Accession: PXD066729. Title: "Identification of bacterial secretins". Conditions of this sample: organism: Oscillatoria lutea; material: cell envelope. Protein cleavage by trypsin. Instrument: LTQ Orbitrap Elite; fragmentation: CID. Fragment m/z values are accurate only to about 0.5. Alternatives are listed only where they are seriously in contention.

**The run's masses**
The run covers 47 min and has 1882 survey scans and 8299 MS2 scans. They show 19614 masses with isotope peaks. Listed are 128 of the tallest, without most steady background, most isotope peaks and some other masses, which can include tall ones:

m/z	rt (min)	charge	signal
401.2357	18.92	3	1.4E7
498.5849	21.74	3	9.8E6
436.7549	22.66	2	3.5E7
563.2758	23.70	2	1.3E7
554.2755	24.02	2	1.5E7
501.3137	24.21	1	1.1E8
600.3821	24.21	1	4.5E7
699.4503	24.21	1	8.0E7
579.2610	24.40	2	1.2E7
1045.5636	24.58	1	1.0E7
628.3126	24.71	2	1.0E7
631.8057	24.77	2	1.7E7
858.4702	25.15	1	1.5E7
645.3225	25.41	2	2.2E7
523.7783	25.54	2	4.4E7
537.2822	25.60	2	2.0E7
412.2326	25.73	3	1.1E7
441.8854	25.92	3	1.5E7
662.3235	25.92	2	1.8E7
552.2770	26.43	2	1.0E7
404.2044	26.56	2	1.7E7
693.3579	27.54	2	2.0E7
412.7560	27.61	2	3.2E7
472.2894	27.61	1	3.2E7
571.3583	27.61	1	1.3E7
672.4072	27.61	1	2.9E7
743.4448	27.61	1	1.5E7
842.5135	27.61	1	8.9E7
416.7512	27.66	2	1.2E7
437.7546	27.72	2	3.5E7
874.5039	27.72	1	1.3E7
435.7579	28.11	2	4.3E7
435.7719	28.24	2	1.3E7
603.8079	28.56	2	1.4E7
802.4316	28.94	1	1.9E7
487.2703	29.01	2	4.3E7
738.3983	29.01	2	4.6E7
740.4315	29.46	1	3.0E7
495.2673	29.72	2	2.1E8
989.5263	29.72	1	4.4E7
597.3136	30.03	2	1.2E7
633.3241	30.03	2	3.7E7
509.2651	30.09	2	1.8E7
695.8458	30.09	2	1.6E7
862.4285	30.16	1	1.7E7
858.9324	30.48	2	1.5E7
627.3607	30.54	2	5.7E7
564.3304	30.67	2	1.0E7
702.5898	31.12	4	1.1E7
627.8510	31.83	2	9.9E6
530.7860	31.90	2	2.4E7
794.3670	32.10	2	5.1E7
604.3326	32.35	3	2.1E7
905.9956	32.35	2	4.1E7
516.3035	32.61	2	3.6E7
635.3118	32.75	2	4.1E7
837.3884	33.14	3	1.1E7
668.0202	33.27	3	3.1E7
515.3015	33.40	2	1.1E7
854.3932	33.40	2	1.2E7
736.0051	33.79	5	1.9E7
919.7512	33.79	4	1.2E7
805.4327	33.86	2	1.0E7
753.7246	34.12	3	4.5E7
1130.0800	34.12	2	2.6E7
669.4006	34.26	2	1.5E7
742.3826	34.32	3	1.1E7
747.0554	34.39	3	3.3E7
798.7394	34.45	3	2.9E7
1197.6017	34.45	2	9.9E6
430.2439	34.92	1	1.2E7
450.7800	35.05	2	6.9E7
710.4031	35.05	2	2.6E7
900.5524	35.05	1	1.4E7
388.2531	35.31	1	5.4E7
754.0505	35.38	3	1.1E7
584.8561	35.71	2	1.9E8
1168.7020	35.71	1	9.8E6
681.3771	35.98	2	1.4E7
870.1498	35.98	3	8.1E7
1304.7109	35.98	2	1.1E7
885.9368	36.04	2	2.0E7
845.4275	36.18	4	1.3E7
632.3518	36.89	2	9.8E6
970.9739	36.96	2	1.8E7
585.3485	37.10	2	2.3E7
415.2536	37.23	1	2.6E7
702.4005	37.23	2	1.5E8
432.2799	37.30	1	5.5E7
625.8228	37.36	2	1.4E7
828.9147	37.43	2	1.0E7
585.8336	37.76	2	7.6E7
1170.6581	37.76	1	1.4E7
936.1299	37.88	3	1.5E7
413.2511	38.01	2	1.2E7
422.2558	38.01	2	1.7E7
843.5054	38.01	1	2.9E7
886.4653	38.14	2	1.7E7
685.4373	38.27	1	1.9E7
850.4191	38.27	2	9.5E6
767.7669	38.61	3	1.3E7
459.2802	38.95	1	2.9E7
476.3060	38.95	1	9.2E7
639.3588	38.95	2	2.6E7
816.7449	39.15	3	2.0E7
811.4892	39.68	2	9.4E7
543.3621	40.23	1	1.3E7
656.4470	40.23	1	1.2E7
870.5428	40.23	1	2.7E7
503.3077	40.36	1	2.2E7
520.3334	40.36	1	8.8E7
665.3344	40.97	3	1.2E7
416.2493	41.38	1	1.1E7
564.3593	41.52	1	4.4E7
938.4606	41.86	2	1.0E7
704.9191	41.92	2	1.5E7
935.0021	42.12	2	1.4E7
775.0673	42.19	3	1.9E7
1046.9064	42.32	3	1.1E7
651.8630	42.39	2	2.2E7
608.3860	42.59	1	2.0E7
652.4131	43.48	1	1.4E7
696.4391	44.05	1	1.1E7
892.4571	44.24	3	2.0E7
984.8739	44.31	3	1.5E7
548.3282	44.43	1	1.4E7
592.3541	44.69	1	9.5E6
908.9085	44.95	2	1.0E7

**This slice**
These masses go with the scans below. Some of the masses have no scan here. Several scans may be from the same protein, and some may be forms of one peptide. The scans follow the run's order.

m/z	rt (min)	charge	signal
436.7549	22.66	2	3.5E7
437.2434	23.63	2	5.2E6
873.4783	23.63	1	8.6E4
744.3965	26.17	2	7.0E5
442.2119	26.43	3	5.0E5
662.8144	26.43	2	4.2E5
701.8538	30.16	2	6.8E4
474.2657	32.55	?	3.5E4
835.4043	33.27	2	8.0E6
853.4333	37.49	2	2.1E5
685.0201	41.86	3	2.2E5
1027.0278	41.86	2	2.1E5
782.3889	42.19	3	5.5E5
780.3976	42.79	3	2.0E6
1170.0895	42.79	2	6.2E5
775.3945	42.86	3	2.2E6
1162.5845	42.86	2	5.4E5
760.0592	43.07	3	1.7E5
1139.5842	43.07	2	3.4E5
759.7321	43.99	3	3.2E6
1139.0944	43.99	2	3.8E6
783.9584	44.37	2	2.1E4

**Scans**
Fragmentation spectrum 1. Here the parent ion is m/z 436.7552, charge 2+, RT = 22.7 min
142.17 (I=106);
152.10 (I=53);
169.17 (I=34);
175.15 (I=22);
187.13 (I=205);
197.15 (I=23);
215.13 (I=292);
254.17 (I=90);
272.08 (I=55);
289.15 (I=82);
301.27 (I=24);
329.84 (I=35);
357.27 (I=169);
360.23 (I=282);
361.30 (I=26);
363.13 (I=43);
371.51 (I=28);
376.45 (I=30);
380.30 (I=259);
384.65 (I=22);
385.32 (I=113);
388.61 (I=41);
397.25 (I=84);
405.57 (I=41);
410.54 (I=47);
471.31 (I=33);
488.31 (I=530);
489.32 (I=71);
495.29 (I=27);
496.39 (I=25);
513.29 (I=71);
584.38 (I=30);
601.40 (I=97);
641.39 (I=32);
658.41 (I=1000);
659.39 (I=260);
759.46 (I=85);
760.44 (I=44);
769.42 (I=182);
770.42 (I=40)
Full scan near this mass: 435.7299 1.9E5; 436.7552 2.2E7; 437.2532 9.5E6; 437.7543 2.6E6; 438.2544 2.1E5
Annotated peaks: 175.15 -> y1 | 289.15 -> y2 | 360.23 -> y3 | 488.31 -> y4 | 601.40 -> y5 | 301.27 -> y5^2+ | 658.41 -> y6 | 329.84 -> y6^2+ | 759.46 -> y7 | 380.30 -> y7^2+ | 215.13 -> b2 | 385.32 -> b4 | 513.29 -> b5 | 471.31 -> y4-NH3 | 641.39 -> y6-NH3 | 197.15 -> b2-H2O | 254.17 -> b3-H2O | 495.29 -> b5-H2O | 187.13 -> a2 | 357.27 -> a4 | 361.30 -> y3 isotope | 489.32 -> y4 isotope | 659.39 -> y6 isotope | 760.44 -> y7 isotope
Candidate: LTGLQANR
Confidence: fairly confident
Alternatives: none

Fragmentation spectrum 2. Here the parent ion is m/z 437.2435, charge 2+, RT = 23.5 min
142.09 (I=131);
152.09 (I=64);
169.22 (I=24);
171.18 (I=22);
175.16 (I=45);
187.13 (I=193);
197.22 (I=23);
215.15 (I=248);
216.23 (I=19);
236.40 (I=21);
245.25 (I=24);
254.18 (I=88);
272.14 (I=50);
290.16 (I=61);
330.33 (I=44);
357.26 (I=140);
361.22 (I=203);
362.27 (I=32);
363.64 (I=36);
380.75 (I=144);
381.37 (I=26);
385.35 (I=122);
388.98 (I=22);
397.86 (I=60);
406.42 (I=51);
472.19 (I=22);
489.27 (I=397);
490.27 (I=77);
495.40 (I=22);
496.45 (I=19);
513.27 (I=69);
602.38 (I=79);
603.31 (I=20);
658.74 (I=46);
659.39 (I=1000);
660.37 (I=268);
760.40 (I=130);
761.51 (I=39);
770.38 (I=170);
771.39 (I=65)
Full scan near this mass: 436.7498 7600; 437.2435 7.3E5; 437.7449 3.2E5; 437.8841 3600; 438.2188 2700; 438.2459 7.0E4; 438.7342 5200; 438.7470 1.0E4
Compared with scan 1, the neutral mass is about 0.98 Da heavier. Shared peaks include scan 1's b2, b4, b5, y1, y6^2+ and y7^2+.
Annotated peaks: 175.16 -> y1 | 290.16 -> y2 | 361.22 -> y3 | 489.27 -> y4 | 245.25 -> y4^2+ | 602.38 -> y5 | 659.39 -> y6 | 330.33 -> y6^2+ | 760.40 -> y7 | 380.75 -> y7^2+ | 215.15 -> b2 | 385.35 -> b4 | 513.27 -> b5 | 472.19 -> y4-NH3 | 197.22 -> b2-H2O | 254.18 -> b3-H2O | 495.40 -> b5-H2O | 187.13 -> a2 | 357.26 -> a4 | 362.27 -> y3 isotope | 490.27 -> y4 isotope | 603.31 -> y5 isotope | 660.37 -> y6 isotope | 761.51 -> y7 isotope
Candidate: LTGLQAN[Deamidated]R
Confidence: confident
Alternatives: none

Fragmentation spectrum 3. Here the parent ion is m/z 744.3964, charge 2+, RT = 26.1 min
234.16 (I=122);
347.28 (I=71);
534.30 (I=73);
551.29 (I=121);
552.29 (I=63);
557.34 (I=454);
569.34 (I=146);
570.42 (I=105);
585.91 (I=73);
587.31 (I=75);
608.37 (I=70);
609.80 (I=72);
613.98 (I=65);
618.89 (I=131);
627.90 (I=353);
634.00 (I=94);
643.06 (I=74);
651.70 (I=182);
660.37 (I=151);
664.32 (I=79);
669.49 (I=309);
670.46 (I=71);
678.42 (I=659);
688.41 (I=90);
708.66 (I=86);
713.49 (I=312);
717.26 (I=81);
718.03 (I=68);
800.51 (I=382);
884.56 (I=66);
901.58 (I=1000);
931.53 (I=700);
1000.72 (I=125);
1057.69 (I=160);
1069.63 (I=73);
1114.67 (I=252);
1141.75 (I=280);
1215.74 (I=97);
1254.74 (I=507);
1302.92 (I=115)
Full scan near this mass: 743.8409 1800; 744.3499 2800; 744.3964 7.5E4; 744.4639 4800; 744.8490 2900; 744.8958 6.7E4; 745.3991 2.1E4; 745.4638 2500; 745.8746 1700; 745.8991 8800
Annotated peaks: 234.16 -> y2 | 347.28 -> y3 | 557.34 -> y5 | 713.49 -> y6 | 800.51 -> y7 | 901.58 -> y8 | 1000.72 -> y9 | 1057.69 -> y10 | 1114.67 -> y11 | 1215.74 -> y12 | 608.37 -> y12^2+ | 1302.92 -> y13 | 587.31 -> b7 | 688.41 -> b8 | 931.53 -> b10 | 1141.75 -> b12 | 1254.74 -> b13 | 627.90 -> b13^2+ | 678.42 -> b14^2+ | 884.56 -> y8-NH3 | 643.06 -> y13-H2O^2+ | 569.34 -> b7-H2O | 618.89 -> b13-H2O^2+ | 660.37 -> a8
Candidate: GQSTGGVTSRPIITN
Confidence: confident
Alternatives: none

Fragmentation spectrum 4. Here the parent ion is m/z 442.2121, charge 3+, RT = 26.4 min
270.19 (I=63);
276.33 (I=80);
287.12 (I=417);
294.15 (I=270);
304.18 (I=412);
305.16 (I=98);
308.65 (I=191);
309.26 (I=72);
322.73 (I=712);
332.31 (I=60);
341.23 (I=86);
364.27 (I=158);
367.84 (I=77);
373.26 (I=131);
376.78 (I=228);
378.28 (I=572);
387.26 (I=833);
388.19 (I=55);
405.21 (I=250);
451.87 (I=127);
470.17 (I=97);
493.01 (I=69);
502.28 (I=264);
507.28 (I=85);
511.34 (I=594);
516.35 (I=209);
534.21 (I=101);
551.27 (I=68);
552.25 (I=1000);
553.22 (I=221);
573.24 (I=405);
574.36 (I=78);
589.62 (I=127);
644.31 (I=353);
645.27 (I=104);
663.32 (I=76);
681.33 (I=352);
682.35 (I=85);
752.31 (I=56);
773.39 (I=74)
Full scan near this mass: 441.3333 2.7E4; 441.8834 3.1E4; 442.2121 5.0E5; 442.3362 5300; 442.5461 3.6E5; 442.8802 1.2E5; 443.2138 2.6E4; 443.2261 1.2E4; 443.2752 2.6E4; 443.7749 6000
Annotated peaks: 294.15 -> y2 | 552.25 -> y4 | 681.33 -> y5 | 341.23 -> y5^2+ | 752.31 -> y6 | 376.78 -> y6^2+ | 511.34 -> y9^2+ | 304.18 -> b2 | 573.24 -> b5 | 287.12 -> b5^2+ | 644.31 -> b6 | 322.73 -> b6^2+ | 773.39 -> b7 | 387.26 -> b7^2+ | 451.87 -> b8^2+ | 516.35 -> b9^2+ | 405.21 -> y3-H2O | 534.21 -> y4-H2O | 663.32 -> y5-H2O | 332.31 -> y5-H2O^2+ | 367.84 -> y6-H2O^2+ | 502.28 -> y9-H2O^2+ | 378.28 -> b7-H2O^2+ | 507.28 -> b9-H2O^2+ | 373.26 -> a3 | 589.62 -> y10^2+ or b10^2+ | 553.22 -> y4 isotope | 574.36 -> b5 isotope | 645.27 -> b6 isotope | 682.35 -> y5 isotope
Candidate: FRPGDAEQ[Deamidated]EFK
Confidence: tentative
Alternatives: FRPGDEAQ[Deamidated]EFK [doubtful]
The peaks leave doubt about the order of one residue pair.

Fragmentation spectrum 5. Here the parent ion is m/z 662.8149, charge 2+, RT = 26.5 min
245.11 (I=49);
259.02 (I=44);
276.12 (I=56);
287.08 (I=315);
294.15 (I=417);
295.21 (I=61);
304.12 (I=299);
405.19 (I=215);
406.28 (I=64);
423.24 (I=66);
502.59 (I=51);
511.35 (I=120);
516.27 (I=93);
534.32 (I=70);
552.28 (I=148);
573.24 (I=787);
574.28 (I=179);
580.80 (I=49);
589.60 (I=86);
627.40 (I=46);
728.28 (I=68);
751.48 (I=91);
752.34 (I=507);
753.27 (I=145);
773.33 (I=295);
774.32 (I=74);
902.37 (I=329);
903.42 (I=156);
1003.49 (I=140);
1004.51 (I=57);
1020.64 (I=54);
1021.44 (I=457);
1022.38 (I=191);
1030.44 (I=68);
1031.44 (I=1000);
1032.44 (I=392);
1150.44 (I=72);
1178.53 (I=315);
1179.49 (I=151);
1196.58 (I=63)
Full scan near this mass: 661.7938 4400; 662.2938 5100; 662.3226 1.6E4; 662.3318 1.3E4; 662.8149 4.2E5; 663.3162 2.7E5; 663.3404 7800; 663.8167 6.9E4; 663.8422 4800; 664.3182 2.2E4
Annotated peaks: 294.15 -> y2 | 423.24 -> y3 | 552.28 -> y4 | 752.34 -> y6 | 1021.44 -> y9 | 511.35 -> y9^2+ | 304.12 -> b2 | 573.24 -> b5 | 773.33 -> b7 | 902.37 -> b8 | 1031.44 -> b9 | 516.27 -> b9^2+ | 1178.53 -> b10 | 405.19 -> y3-H2O | 534.32 -> y4-H2O | 1150.44 -> a10 | 287.08 -> b5^2+ or b2-NH3 | 589.60 -> y10^2+ or b10^2+ | 1003.49 -> y9-H2O or a9 | 574.28 -> b5 isotope | 753.27 -> y6 isotope | 774.32 -> b7 isotope | 903.42 -> b8 isotope | 1022.38 -> y9 isotope | 1032.44 -> b9 isotope | 1179.49 -> b10 isotope
Candidate: FRPGDEAQ[Deamidated]EFK
Confidence: confident
Alternatives: none

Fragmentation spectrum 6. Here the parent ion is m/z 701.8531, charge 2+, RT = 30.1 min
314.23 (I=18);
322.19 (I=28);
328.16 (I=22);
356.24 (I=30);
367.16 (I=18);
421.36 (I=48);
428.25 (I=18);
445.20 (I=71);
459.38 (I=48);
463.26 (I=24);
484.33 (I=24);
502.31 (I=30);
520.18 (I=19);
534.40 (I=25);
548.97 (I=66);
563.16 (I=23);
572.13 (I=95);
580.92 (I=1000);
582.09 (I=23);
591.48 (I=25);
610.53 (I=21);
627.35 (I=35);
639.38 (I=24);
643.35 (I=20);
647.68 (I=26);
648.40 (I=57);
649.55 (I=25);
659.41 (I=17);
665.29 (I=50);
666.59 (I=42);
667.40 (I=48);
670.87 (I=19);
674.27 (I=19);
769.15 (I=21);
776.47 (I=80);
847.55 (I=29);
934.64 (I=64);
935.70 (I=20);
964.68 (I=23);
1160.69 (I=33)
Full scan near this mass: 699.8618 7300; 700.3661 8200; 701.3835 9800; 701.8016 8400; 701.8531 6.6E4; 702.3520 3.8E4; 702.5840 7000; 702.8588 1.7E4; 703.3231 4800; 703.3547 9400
Annotated peaks: 421.36 -> y3 | 534.40 -> y4 | 648.40 -> y5 | 776.47 -> y6 | 847.55 -> y7 | 934.64 -> y8 | 1160.69 -> y10 | 580.92 -> y10^2+ | 627.35 -> b6 | 572.13 -> y10-H2O^2+ | 964.68 -> b9-H2O | 649.55 -> y5 isotope | 935.70 -> y8 isotope
Candidate: ELPESAQNIVM[Oxidation]R
Confidence: confident
Alternatives: none

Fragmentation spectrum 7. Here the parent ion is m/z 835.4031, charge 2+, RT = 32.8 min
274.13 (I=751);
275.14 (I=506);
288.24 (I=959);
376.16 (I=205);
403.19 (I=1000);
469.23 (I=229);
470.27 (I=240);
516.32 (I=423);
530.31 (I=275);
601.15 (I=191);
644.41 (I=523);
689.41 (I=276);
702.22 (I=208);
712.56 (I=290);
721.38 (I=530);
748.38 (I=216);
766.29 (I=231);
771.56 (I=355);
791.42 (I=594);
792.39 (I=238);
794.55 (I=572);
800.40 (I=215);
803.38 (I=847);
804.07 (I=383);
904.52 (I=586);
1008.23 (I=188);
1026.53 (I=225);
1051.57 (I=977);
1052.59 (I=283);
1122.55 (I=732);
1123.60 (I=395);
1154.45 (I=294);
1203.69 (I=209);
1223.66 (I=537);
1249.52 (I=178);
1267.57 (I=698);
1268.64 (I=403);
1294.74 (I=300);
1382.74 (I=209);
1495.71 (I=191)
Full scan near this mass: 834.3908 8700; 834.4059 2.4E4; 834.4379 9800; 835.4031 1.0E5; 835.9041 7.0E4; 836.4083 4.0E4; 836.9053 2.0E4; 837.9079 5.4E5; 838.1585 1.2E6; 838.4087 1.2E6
Annotated peaks: 288.24 -> y2 | 403.19 -> y3 | 516.32 -> y4 | 644.41 -> y5 | 1051.57 -> y8 | 1122.55 -> y9 | 1223.66 -> y10 | 1294.74 -> y11 | 721.38 -> y12^2+ | 376.16 -> b3 | 1026.53 -> b9 | 1154.45 -> b10 | 1267.57 -> b11 | 1382.74 -> b12 | 1495.71 -> b13 | 712.56 -> y12-H2O^2+ | 530.31 -> b5-H2O | 601.15 -> b6-H2O | 1249.52 -> b11-H2O | 1052.59 -> y8 isotope | 1123.60 -> y9 isotope | 1268.64 -> b11 isotope
Candidate: VEM[Oxidation]ATAM[Dioxidation]LMQLDLR
Confidence: tentative
Alternatives: VEM[Oxidation]ATAMLM[Dioxidation]QLDLR [doubtful]
The peaks do not settle the modification site.

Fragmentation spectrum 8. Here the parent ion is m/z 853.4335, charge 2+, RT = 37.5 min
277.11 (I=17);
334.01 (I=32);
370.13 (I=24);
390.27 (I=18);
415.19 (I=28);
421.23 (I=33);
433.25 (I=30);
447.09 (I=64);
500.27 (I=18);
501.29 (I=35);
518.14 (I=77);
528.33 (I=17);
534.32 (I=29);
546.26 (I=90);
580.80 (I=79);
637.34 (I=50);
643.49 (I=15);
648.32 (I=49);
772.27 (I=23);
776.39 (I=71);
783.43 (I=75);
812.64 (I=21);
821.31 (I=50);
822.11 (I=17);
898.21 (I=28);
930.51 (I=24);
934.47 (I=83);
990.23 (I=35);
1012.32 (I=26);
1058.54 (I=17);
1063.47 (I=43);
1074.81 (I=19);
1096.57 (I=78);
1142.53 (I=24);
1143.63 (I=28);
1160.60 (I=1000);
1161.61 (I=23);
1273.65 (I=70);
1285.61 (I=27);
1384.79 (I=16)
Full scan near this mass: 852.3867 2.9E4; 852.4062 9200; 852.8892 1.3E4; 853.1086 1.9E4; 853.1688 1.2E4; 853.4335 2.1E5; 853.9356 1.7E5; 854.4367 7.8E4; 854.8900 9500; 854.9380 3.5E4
Relative to scan 6, the neutral mass is about 303.16 Da heavier. Shared peaks include that scan's y3, y4, y5, y6, y8, y10 and y10^2+. Shifted by that mass: scan 6's b6 to 930.51 (b9 here).
Annotated peaks: 421.23 -> y3 | 534.32 -> y4 | 648.32 -> y5 | 776.39 -> y6 | 934.47 -> y8 | 1063.47 -> y9 | 1160.60 -> y10 | 580.80 -> y10^2+ | 1273.65 -> y11 | 637.34 -> y11^2+ | 433.25 -> b4 | 546.26 -> b5 | 772.27 -> b7 | 930.51 -> b9 | 1058.54 -> b10 | 1285.61 -> b12 | 1142.53 -> y10-H2O | 1143.63 -> y10-NH3 | 415.19 -> b4-H2O | 528.33 -> b5-H2O | 1161.61 -> y10 isotope
Candidate: VGFELPESAQNIVM[Oxidation]R
Confidence: confident
Alternatives: none

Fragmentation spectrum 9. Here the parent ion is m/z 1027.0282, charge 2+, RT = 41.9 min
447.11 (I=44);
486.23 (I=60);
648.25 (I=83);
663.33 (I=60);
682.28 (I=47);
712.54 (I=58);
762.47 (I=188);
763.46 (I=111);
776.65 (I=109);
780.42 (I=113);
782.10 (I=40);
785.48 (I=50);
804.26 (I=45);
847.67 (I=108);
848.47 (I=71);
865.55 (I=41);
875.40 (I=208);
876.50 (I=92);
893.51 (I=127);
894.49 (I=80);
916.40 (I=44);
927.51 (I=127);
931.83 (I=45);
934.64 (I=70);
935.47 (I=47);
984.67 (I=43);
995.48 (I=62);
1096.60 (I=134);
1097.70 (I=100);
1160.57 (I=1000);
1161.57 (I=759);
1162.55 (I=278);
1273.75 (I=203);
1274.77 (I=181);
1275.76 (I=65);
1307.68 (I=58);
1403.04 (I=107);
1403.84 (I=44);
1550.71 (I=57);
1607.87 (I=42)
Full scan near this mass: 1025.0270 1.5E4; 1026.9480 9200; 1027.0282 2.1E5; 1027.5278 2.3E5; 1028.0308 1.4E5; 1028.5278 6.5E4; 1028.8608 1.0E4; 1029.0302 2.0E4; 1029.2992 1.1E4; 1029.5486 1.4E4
Against scan 8, the neutral mass is about 347.19 Da heavier. Recurring here: scan 8's y5, y6, y8, y10 and y11. Shifted by that mass: scan 8's b4 to 780.42 (b7 here), b5 to 893.51 (b8 here).
Annotated peaks: 648.25 -> y5 | 776.65 -> y6 | 847.67 -> y7 | 934.64 -> y8 | 1160.57 -> y10 | 1273.75 -> y11 | 1403.04 -> y12 | 804.26 -> y14^2+ | 447.11 -> b4 | 780.42 -> b7 | 893.51 -> b8 | 916.40 -> y8-H2O | 486.23 -> b5-H2O | 762.47 -> b7-H2O | 875.40 -> b8-H2O | 865.55 -> a8 | 763.46 -> b7-H2O isotope | 876.50 -> b8-H2O isotope | 894.49 -> b8 isotope | 935.47 -> y8 isotope | 1161.57 -> y10 isotope | 1274.77 -> y11 isotope | 1403.84 -> y12 isotope
Candidate: TVFVGFELPESAQNIVM[Oxidation]R
Confidence: fairly confident
Alternatives: none

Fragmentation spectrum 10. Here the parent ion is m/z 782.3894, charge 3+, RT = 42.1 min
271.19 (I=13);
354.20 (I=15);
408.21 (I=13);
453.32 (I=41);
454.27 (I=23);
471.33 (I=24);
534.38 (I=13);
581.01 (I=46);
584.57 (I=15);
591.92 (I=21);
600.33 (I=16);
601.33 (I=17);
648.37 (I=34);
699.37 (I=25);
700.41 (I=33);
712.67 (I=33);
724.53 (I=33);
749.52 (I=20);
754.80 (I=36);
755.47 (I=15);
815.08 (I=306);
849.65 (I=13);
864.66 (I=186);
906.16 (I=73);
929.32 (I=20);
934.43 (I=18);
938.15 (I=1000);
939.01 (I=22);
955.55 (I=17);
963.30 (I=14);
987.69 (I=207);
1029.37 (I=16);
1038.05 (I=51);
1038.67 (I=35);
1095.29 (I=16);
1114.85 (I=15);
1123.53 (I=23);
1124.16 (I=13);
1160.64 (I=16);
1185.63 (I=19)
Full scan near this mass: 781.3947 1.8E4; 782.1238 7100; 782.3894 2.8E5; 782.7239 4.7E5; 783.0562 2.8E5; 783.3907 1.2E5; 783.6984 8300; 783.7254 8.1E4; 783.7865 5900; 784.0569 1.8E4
Relative to scan 9, this peptide measures about 292.10 Da heavier. Recurring here: scan 9's y5 and y10. Moved by the same mass: scan 9's b8 to 1185.63 (b11 here).
Annotated peaks: 648.37 -> y5 | 1160.64 -> y10 | 581.01 -> y10^2+ | 815.08 -> y14^2+ | 864.66 -> y15^2+ | 938.15 -> y16^2+ | 987.69 -> y17^2+ | 1038.05 -> y18^2+ | 1123.53 -> y20^2+ | 471.33 -> b5 | 1185.63 -> b11 | 453.32 -> b5-H2O | 699.37 -> b7-H2O | 700.41 -> b7-NH3
Candidate: VGNTVFVGFELPESAQNIVM[Oxidation]R with a sodium ion in place of a proton (+21.982 Da) (unlocalised)
Confidence: fairly confident
Alternatives: none

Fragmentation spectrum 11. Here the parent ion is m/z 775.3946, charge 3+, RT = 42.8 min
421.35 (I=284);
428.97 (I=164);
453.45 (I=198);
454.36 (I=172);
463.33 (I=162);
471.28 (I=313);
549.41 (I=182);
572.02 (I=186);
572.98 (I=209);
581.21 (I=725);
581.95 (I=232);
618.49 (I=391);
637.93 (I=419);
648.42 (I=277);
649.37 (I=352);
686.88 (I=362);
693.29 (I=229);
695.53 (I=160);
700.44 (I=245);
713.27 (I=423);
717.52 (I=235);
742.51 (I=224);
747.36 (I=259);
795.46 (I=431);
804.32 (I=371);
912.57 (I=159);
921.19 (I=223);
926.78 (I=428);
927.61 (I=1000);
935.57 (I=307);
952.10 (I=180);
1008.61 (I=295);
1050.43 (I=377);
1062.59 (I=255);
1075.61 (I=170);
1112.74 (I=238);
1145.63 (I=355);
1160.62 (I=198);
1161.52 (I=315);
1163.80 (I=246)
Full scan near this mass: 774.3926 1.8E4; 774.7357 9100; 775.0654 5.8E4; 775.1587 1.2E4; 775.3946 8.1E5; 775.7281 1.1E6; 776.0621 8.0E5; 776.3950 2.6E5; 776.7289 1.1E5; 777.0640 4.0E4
Against scan 10, the neutral mass is about 20.98 Da lighter. The peaks in common include that scan's b5 and y10^2+. Shifted by that mass, divided by the ion's charge: scan 10's y14^2+ to 804.32, y16^2+ to 927.61.
Annotated peaks: 421.35 -> y3 | 649.37 -> y5 | 935.57 -> y8 | 1161.52 -> y10 | 581.21 -> y10^2+ | 637.93 -> y11^2+ | 804.32 -> y14^2+ | 927.61 -> y16^2+ | 471.28 -> b5 | 618.49 -> b6 | 717.52 -> b7 | 1050.43 -> b10 | 1163.80 -> b11 | 695.53 -> b13^2+ | 453.45 -> b5-H2O | 700.44 -> b7-NH3 | 1075.61 -> b20^2+ or y19-H2O^2+
Candidate: VGNTVFVGFELPESAQN[Deamidated]IVM[Oxidation]R
Confidence: leaning
Alternatives: VGNTVFVGFELPESAQ[Deamidated]NIVM[Oxidation]R [doubtful]
The peaks do not settle the modification site.

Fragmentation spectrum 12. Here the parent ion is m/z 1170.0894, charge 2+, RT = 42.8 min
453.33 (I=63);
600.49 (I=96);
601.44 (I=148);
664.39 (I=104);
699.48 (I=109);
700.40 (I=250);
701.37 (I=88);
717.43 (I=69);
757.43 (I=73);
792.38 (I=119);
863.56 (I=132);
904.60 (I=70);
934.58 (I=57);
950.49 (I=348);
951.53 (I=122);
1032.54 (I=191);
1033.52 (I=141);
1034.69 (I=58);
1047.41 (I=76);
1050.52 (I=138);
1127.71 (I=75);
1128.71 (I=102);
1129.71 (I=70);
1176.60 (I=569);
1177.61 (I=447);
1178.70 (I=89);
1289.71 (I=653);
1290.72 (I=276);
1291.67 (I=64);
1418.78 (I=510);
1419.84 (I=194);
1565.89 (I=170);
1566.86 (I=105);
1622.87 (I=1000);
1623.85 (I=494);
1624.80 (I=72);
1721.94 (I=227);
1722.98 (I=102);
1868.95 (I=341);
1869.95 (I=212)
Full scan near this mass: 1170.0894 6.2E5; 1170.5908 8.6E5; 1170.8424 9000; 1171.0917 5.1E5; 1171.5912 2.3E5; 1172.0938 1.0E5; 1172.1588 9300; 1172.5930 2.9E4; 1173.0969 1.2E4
Annotated peaks: 664.39 -> y5 | 792.38 -> y6 | 863.56 -> y7 | 950.49 -> y8 | 1176.60 -> y10 | 1289.71 -> y11 | 1418.78 -> y12 | 1565.89 -> y13 | 1622.87 -> y14 | 1721.94 -> y15 | 1868.95 -> y16 | 717.43 -> b7 | 1050.52 -> b10 | 453.33 -> b5-H2O | 600.49 -> b6-H2O | 601.44 -> b6-NH3 | 699.48 -> b7-H2O | 700.40 -> b7-NH3 | 757.43 -> b8-NH3 | 904.60 -> b9-NH3 | 1032.54 -> b10-H2O | 701.37 -> b7-NH3 isotope | 951.53 -> y8 isotope | 1177.61 -> y10 isotope | 1290.72 -> y11 isotope | 1419.84 -> y12 isotope | 1566.86 -> y13 isotope | 1623.85 -> y14 isotope | 1722.98 -> y15 isotope | 1869.95 -> y16 isotope
Candidate: VGNTVFVGFELPESAQNIVM[Dioxidation]R
Confidence: fairly confident
Alternatives: none

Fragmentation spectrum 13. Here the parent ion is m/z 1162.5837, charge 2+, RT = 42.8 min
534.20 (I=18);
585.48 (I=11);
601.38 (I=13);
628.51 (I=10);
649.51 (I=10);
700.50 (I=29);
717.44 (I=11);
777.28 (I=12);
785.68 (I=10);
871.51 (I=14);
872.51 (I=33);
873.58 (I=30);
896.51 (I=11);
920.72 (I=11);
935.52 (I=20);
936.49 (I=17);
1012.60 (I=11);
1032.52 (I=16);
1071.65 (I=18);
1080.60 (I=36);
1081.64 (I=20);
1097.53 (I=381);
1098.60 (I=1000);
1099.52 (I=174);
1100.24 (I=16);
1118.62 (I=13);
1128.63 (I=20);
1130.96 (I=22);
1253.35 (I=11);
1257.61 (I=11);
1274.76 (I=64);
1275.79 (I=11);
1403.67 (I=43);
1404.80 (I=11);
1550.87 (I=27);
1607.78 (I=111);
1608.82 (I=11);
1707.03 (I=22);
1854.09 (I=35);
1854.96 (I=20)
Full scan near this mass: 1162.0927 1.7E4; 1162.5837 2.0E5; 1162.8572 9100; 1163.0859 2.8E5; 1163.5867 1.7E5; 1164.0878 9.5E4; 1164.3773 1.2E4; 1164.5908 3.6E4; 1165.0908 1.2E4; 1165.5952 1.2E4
Compared with scan 12, the neutral mass is about 15.01 Da lighter. Shifted by that mass: that scan's y8 to 935.52, y11 to 1274.76, y12 to 1403.67, y13 to 1550.87, y14 to 1607.78.
Annotated peaks: 935.52 -> y8 | 1274.76 -> y11 | 1403.67 -> y12 | 1550.87 -> y13 | 1607.78 -> y14 | 1707.03 -> y15 | 1854.09 -> y16 | 700.50 -> b7-NH3 | 1275.79 -> y11 isotope | 1404.80 -> y12 isotope | 1608.82 -> y14 isotope | 1854.96 -> y16 isotope
Candidate: VGNTVFVGFELPESAQN[Deamidated]IVM[Oxidation]R
Confidence: leaning
Alternatives: VGNTVFVGFELPESAQ[Deamidated]NIVM[Oxidation]R [doubtful]
The peaks do not settle the modification site.

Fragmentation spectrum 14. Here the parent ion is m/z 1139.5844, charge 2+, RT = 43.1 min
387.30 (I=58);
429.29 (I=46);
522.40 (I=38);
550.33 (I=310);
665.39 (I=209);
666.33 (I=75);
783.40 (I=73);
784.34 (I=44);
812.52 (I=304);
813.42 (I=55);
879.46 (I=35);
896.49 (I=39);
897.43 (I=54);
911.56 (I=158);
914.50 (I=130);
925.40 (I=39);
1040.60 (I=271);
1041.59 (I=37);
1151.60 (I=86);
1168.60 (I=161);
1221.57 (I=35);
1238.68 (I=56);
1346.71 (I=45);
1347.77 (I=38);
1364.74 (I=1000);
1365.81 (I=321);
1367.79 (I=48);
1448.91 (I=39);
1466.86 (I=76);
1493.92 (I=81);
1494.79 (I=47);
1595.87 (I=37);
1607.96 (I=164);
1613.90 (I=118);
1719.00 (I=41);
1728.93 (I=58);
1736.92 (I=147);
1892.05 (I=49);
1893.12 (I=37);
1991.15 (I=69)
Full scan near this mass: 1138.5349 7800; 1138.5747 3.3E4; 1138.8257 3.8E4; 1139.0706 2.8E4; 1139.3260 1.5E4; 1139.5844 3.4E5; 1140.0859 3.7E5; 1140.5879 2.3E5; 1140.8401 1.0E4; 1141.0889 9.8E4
Annotated peaks: 387.30 -> y3 | 550.33 -> y4 | 665.39 -> y5 | 812.52 -> y6 | 911.56 -> y7 | 1040.60 -> y8 | 1168.60 -> y9 | 1364.74 -> y11 | 1493.92 -> y12 | 1607.96 -> y13 | 1736.92 -> y14 | 925.40 -> y15^2+ | 429.29 -> b4 | 914.50 -> b8 | 1238.68 -> b11 | 1367.79 -> b12 | 1466.86 -> b13 | 1613.90 -> b14 | 1728.93 -> b15 | 1892.05 -> b16 | 1991.15 -> b17 | 1151.60 -> y9-NH3 | 1346.71 -> y11-H2O | 1719.00 -> y14-H2O | 896.49 -> b8-H2O | 897.43 -> b8-NH3 | 1221.57 -> b11-NH3 | 1448.91 -> b13-H2O | 1595.87 -> b14-H2O | 666.33 -> y5 isotope | 813.42 -> y6 isotope | 1041.59 -> y8 isotope | 1365.81 -> y11 isotope | 1494.79 -> y12 isotope | 1893.12 -> b16 isotope
Candidate: ISLDIENEPVQEVFN[Deamidated]YVLR
Confidence: confident
Alternatives: none

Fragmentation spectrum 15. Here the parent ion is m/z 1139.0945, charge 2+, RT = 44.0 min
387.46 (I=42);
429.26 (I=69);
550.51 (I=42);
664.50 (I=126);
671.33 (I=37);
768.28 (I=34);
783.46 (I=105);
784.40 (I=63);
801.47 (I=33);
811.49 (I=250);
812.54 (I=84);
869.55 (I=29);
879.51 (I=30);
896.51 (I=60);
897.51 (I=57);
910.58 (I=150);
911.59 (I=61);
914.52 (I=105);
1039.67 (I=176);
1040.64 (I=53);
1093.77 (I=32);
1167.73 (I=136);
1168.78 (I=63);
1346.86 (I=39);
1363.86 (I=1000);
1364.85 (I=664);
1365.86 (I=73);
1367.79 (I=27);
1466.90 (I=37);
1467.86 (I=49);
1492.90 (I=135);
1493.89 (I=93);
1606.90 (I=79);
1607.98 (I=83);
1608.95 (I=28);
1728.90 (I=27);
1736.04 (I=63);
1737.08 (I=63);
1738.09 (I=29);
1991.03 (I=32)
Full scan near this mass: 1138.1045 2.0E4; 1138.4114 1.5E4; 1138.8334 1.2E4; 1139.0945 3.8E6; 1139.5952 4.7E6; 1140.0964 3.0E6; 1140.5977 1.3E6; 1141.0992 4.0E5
Relative to scan 14, the neutral mass is about 0.98 Da lighter. Shared peaks include that scan's b4, b8, b12, b13, y3 and y4.
Annotated peaks: 387.46 -> y3 | 550.51 -> y4 | 664.50 -> y5 | 811.49 -> y6 | 910.58 -> y7 | 1039.67 -> y8 | 1167.73 -> y9 | 1363.86 -> y11 | 1492.90 -> y12 | 1606.90 -> y13 | 1736.04 -> y14 | 429.26 -> b4 | 671.33 -> b6 | 914.52 -> b8 | 1367.79 -> b12 | 1466.90 -> b13 | 1346.86 -> y11-NH3 | 896.51 -> b8-H2O | 1093.77 -> b10-NH3 | 812.54 -> y6 isotope | 911.59 -> y7 isotope | 1040.64 -> y8 isotope | 1168.78 -> y9 isotope | 1364.85 -> y11 isotope | 1493.89 -> y12 isotope | 1607.98 -> y13 isotope | 1737.08 -> y14 isotope
Candidate: ISLDIENEPVQEVFNYVLR
Confidence: confident
Alternatives: none

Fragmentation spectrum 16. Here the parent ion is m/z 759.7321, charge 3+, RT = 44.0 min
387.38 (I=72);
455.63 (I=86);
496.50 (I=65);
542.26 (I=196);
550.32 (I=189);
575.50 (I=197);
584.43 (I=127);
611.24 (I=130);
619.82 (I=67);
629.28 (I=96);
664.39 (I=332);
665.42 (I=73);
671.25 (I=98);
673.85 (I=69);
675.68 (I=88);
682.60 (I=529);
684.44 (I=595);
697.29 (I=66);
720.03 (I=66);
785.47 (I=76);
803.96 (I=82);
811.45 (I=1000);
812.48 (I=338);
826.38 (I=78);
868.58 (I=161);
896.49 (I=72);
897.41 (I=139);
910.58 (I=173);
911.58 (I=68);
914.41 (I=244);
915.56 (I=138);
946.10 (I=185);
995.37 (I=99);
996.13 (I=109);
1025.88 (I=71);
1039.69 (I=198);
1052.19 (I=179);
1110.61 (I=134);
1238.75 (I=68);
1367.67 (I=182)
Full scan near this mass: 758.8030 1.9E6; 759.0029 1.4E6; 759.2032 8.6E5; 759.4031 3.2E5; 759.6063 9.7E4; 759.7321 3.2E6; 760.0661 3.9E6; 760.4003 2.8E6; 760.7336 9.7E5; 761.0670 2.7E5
Same neutral mass as scan 15, in a different charge state and at about the same time. The peaks in common include that scan's b6, b8, b12, y3, y4, y5, y6 and y7.
Annotated peaks: 387.38 -> y3 | 550.32 -> y4 | 664.39 -> y5 | 811.45 -> y6 | 910.58 -> y7 | 584.43 -> y9^2+ | 682.60 -> y11^2+ | 803.96 -> y13^2+ | 868.58 -> y14^2+ | 542.26 -> b5 | 671.25 -> b6 | 785.47 -> b7 | 914.41 -> b8 | 1110.61 -> b10 | 1238.75 -> b11 | 619.82 -> b11^2+ | 1367.67 -> b12 | 684.44 -> b12^2+ | 946.10 -> b16^2+ | 995.37 -> b17^2+ | 1052.19 -> b18^2+ | 575.50 -> y9-H2O^2+ | 896.49 -> b8-H2O | 897.41 -> b8-NH3 | 665.42 -> y5 isotope | 812.48 -> y6 isotope | 911.58 -> y7 isotope | 915.56 -> b8 isotope
Candidate: ISLDIENEPVQEVFNYVLR
Confidence: confident
Alternatives: none

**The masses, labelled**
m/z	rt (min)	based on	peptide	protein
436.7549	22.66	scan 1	LTGLQANR	pilQ
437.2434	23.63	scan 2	LTGLQAN[Deamidated]R	pilQ
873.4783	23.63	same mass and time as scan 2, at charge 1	LTGLQAN[Deamidated]R	pilQ
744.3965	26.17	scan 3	GQSTGGVTSRPIITN	pilQ
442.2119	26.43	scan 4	FRPGDAEQ[Deamidated]EFK (only a guess)	-
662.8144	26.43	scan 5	FRPGDEAQ[Deamidated]EFK	pilQ
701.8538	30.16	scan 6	ELPESAQNIVM[Oxidation]R	pilQ
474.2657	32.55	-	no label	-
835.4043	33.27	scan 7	VEM[Oxidation]ATAM[Dioxidation]LMQLDLR (site uncertain)	pilQ
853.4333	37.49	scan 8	VGFELPESAQNIVM[Oxidation]R	pilQ
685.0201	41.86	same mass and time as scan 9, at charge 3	TVFVGFELPESAQNIVM[Oxidation]R	pilQ
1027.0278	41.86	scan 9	TVFVGFELPESAQNIVM[Oxidation]R	pilQ
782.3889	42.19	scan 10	VGNTVFVGFELPESAQNIVM[Oxidation]R and a sodium ion in place of a proton (+21.982 Da), position not fixed by the fragments	pilQ
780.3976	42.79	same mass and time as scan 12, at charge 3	VGNTVFVGFELPESAQNIVM[Dioxidation]R	pilQ
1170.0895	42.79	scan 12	VGNTVFVGFELPESAQNIVM[Dioxidation]R	pilQ
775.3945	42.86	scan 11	VGNTVFVGFELPESAQN[Deamidated]IVM[Oxidation]R (site uncertain)	pilQ
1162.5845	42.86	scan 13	VGNTVFVGFELPESAQN[Deamidated]IVM[Oxidation]R (site uncertain)	pilQ
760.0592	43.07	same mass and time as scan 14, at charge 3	ISLDIENEPVQEVFN[Deamidated]YVLR	pilQ
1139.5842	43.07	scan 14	ISLDIENEPVQEVFN[Deamidated]YVLR	pilQ
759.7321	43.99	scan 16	ISLDIENEPVQEVFNYVLR	pilQ
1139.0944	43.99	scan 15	ISLDIENEPVQEVFNYVLR	pilQ
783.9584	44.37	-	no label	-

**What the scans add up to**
- Scans 1, 2, 3, 5, 6, 7, 8, 9, 10, 11, 12, 13, 14, 15 and 16: 9 peptides of Bifunctional pilus assembly protein PilQ/type II secretion pathway protein D (pilQ, A0A5M3T0T7, Limnospira platensis). These scans cover residues 280-338, 426-439 and 493-507 of its 785 residues.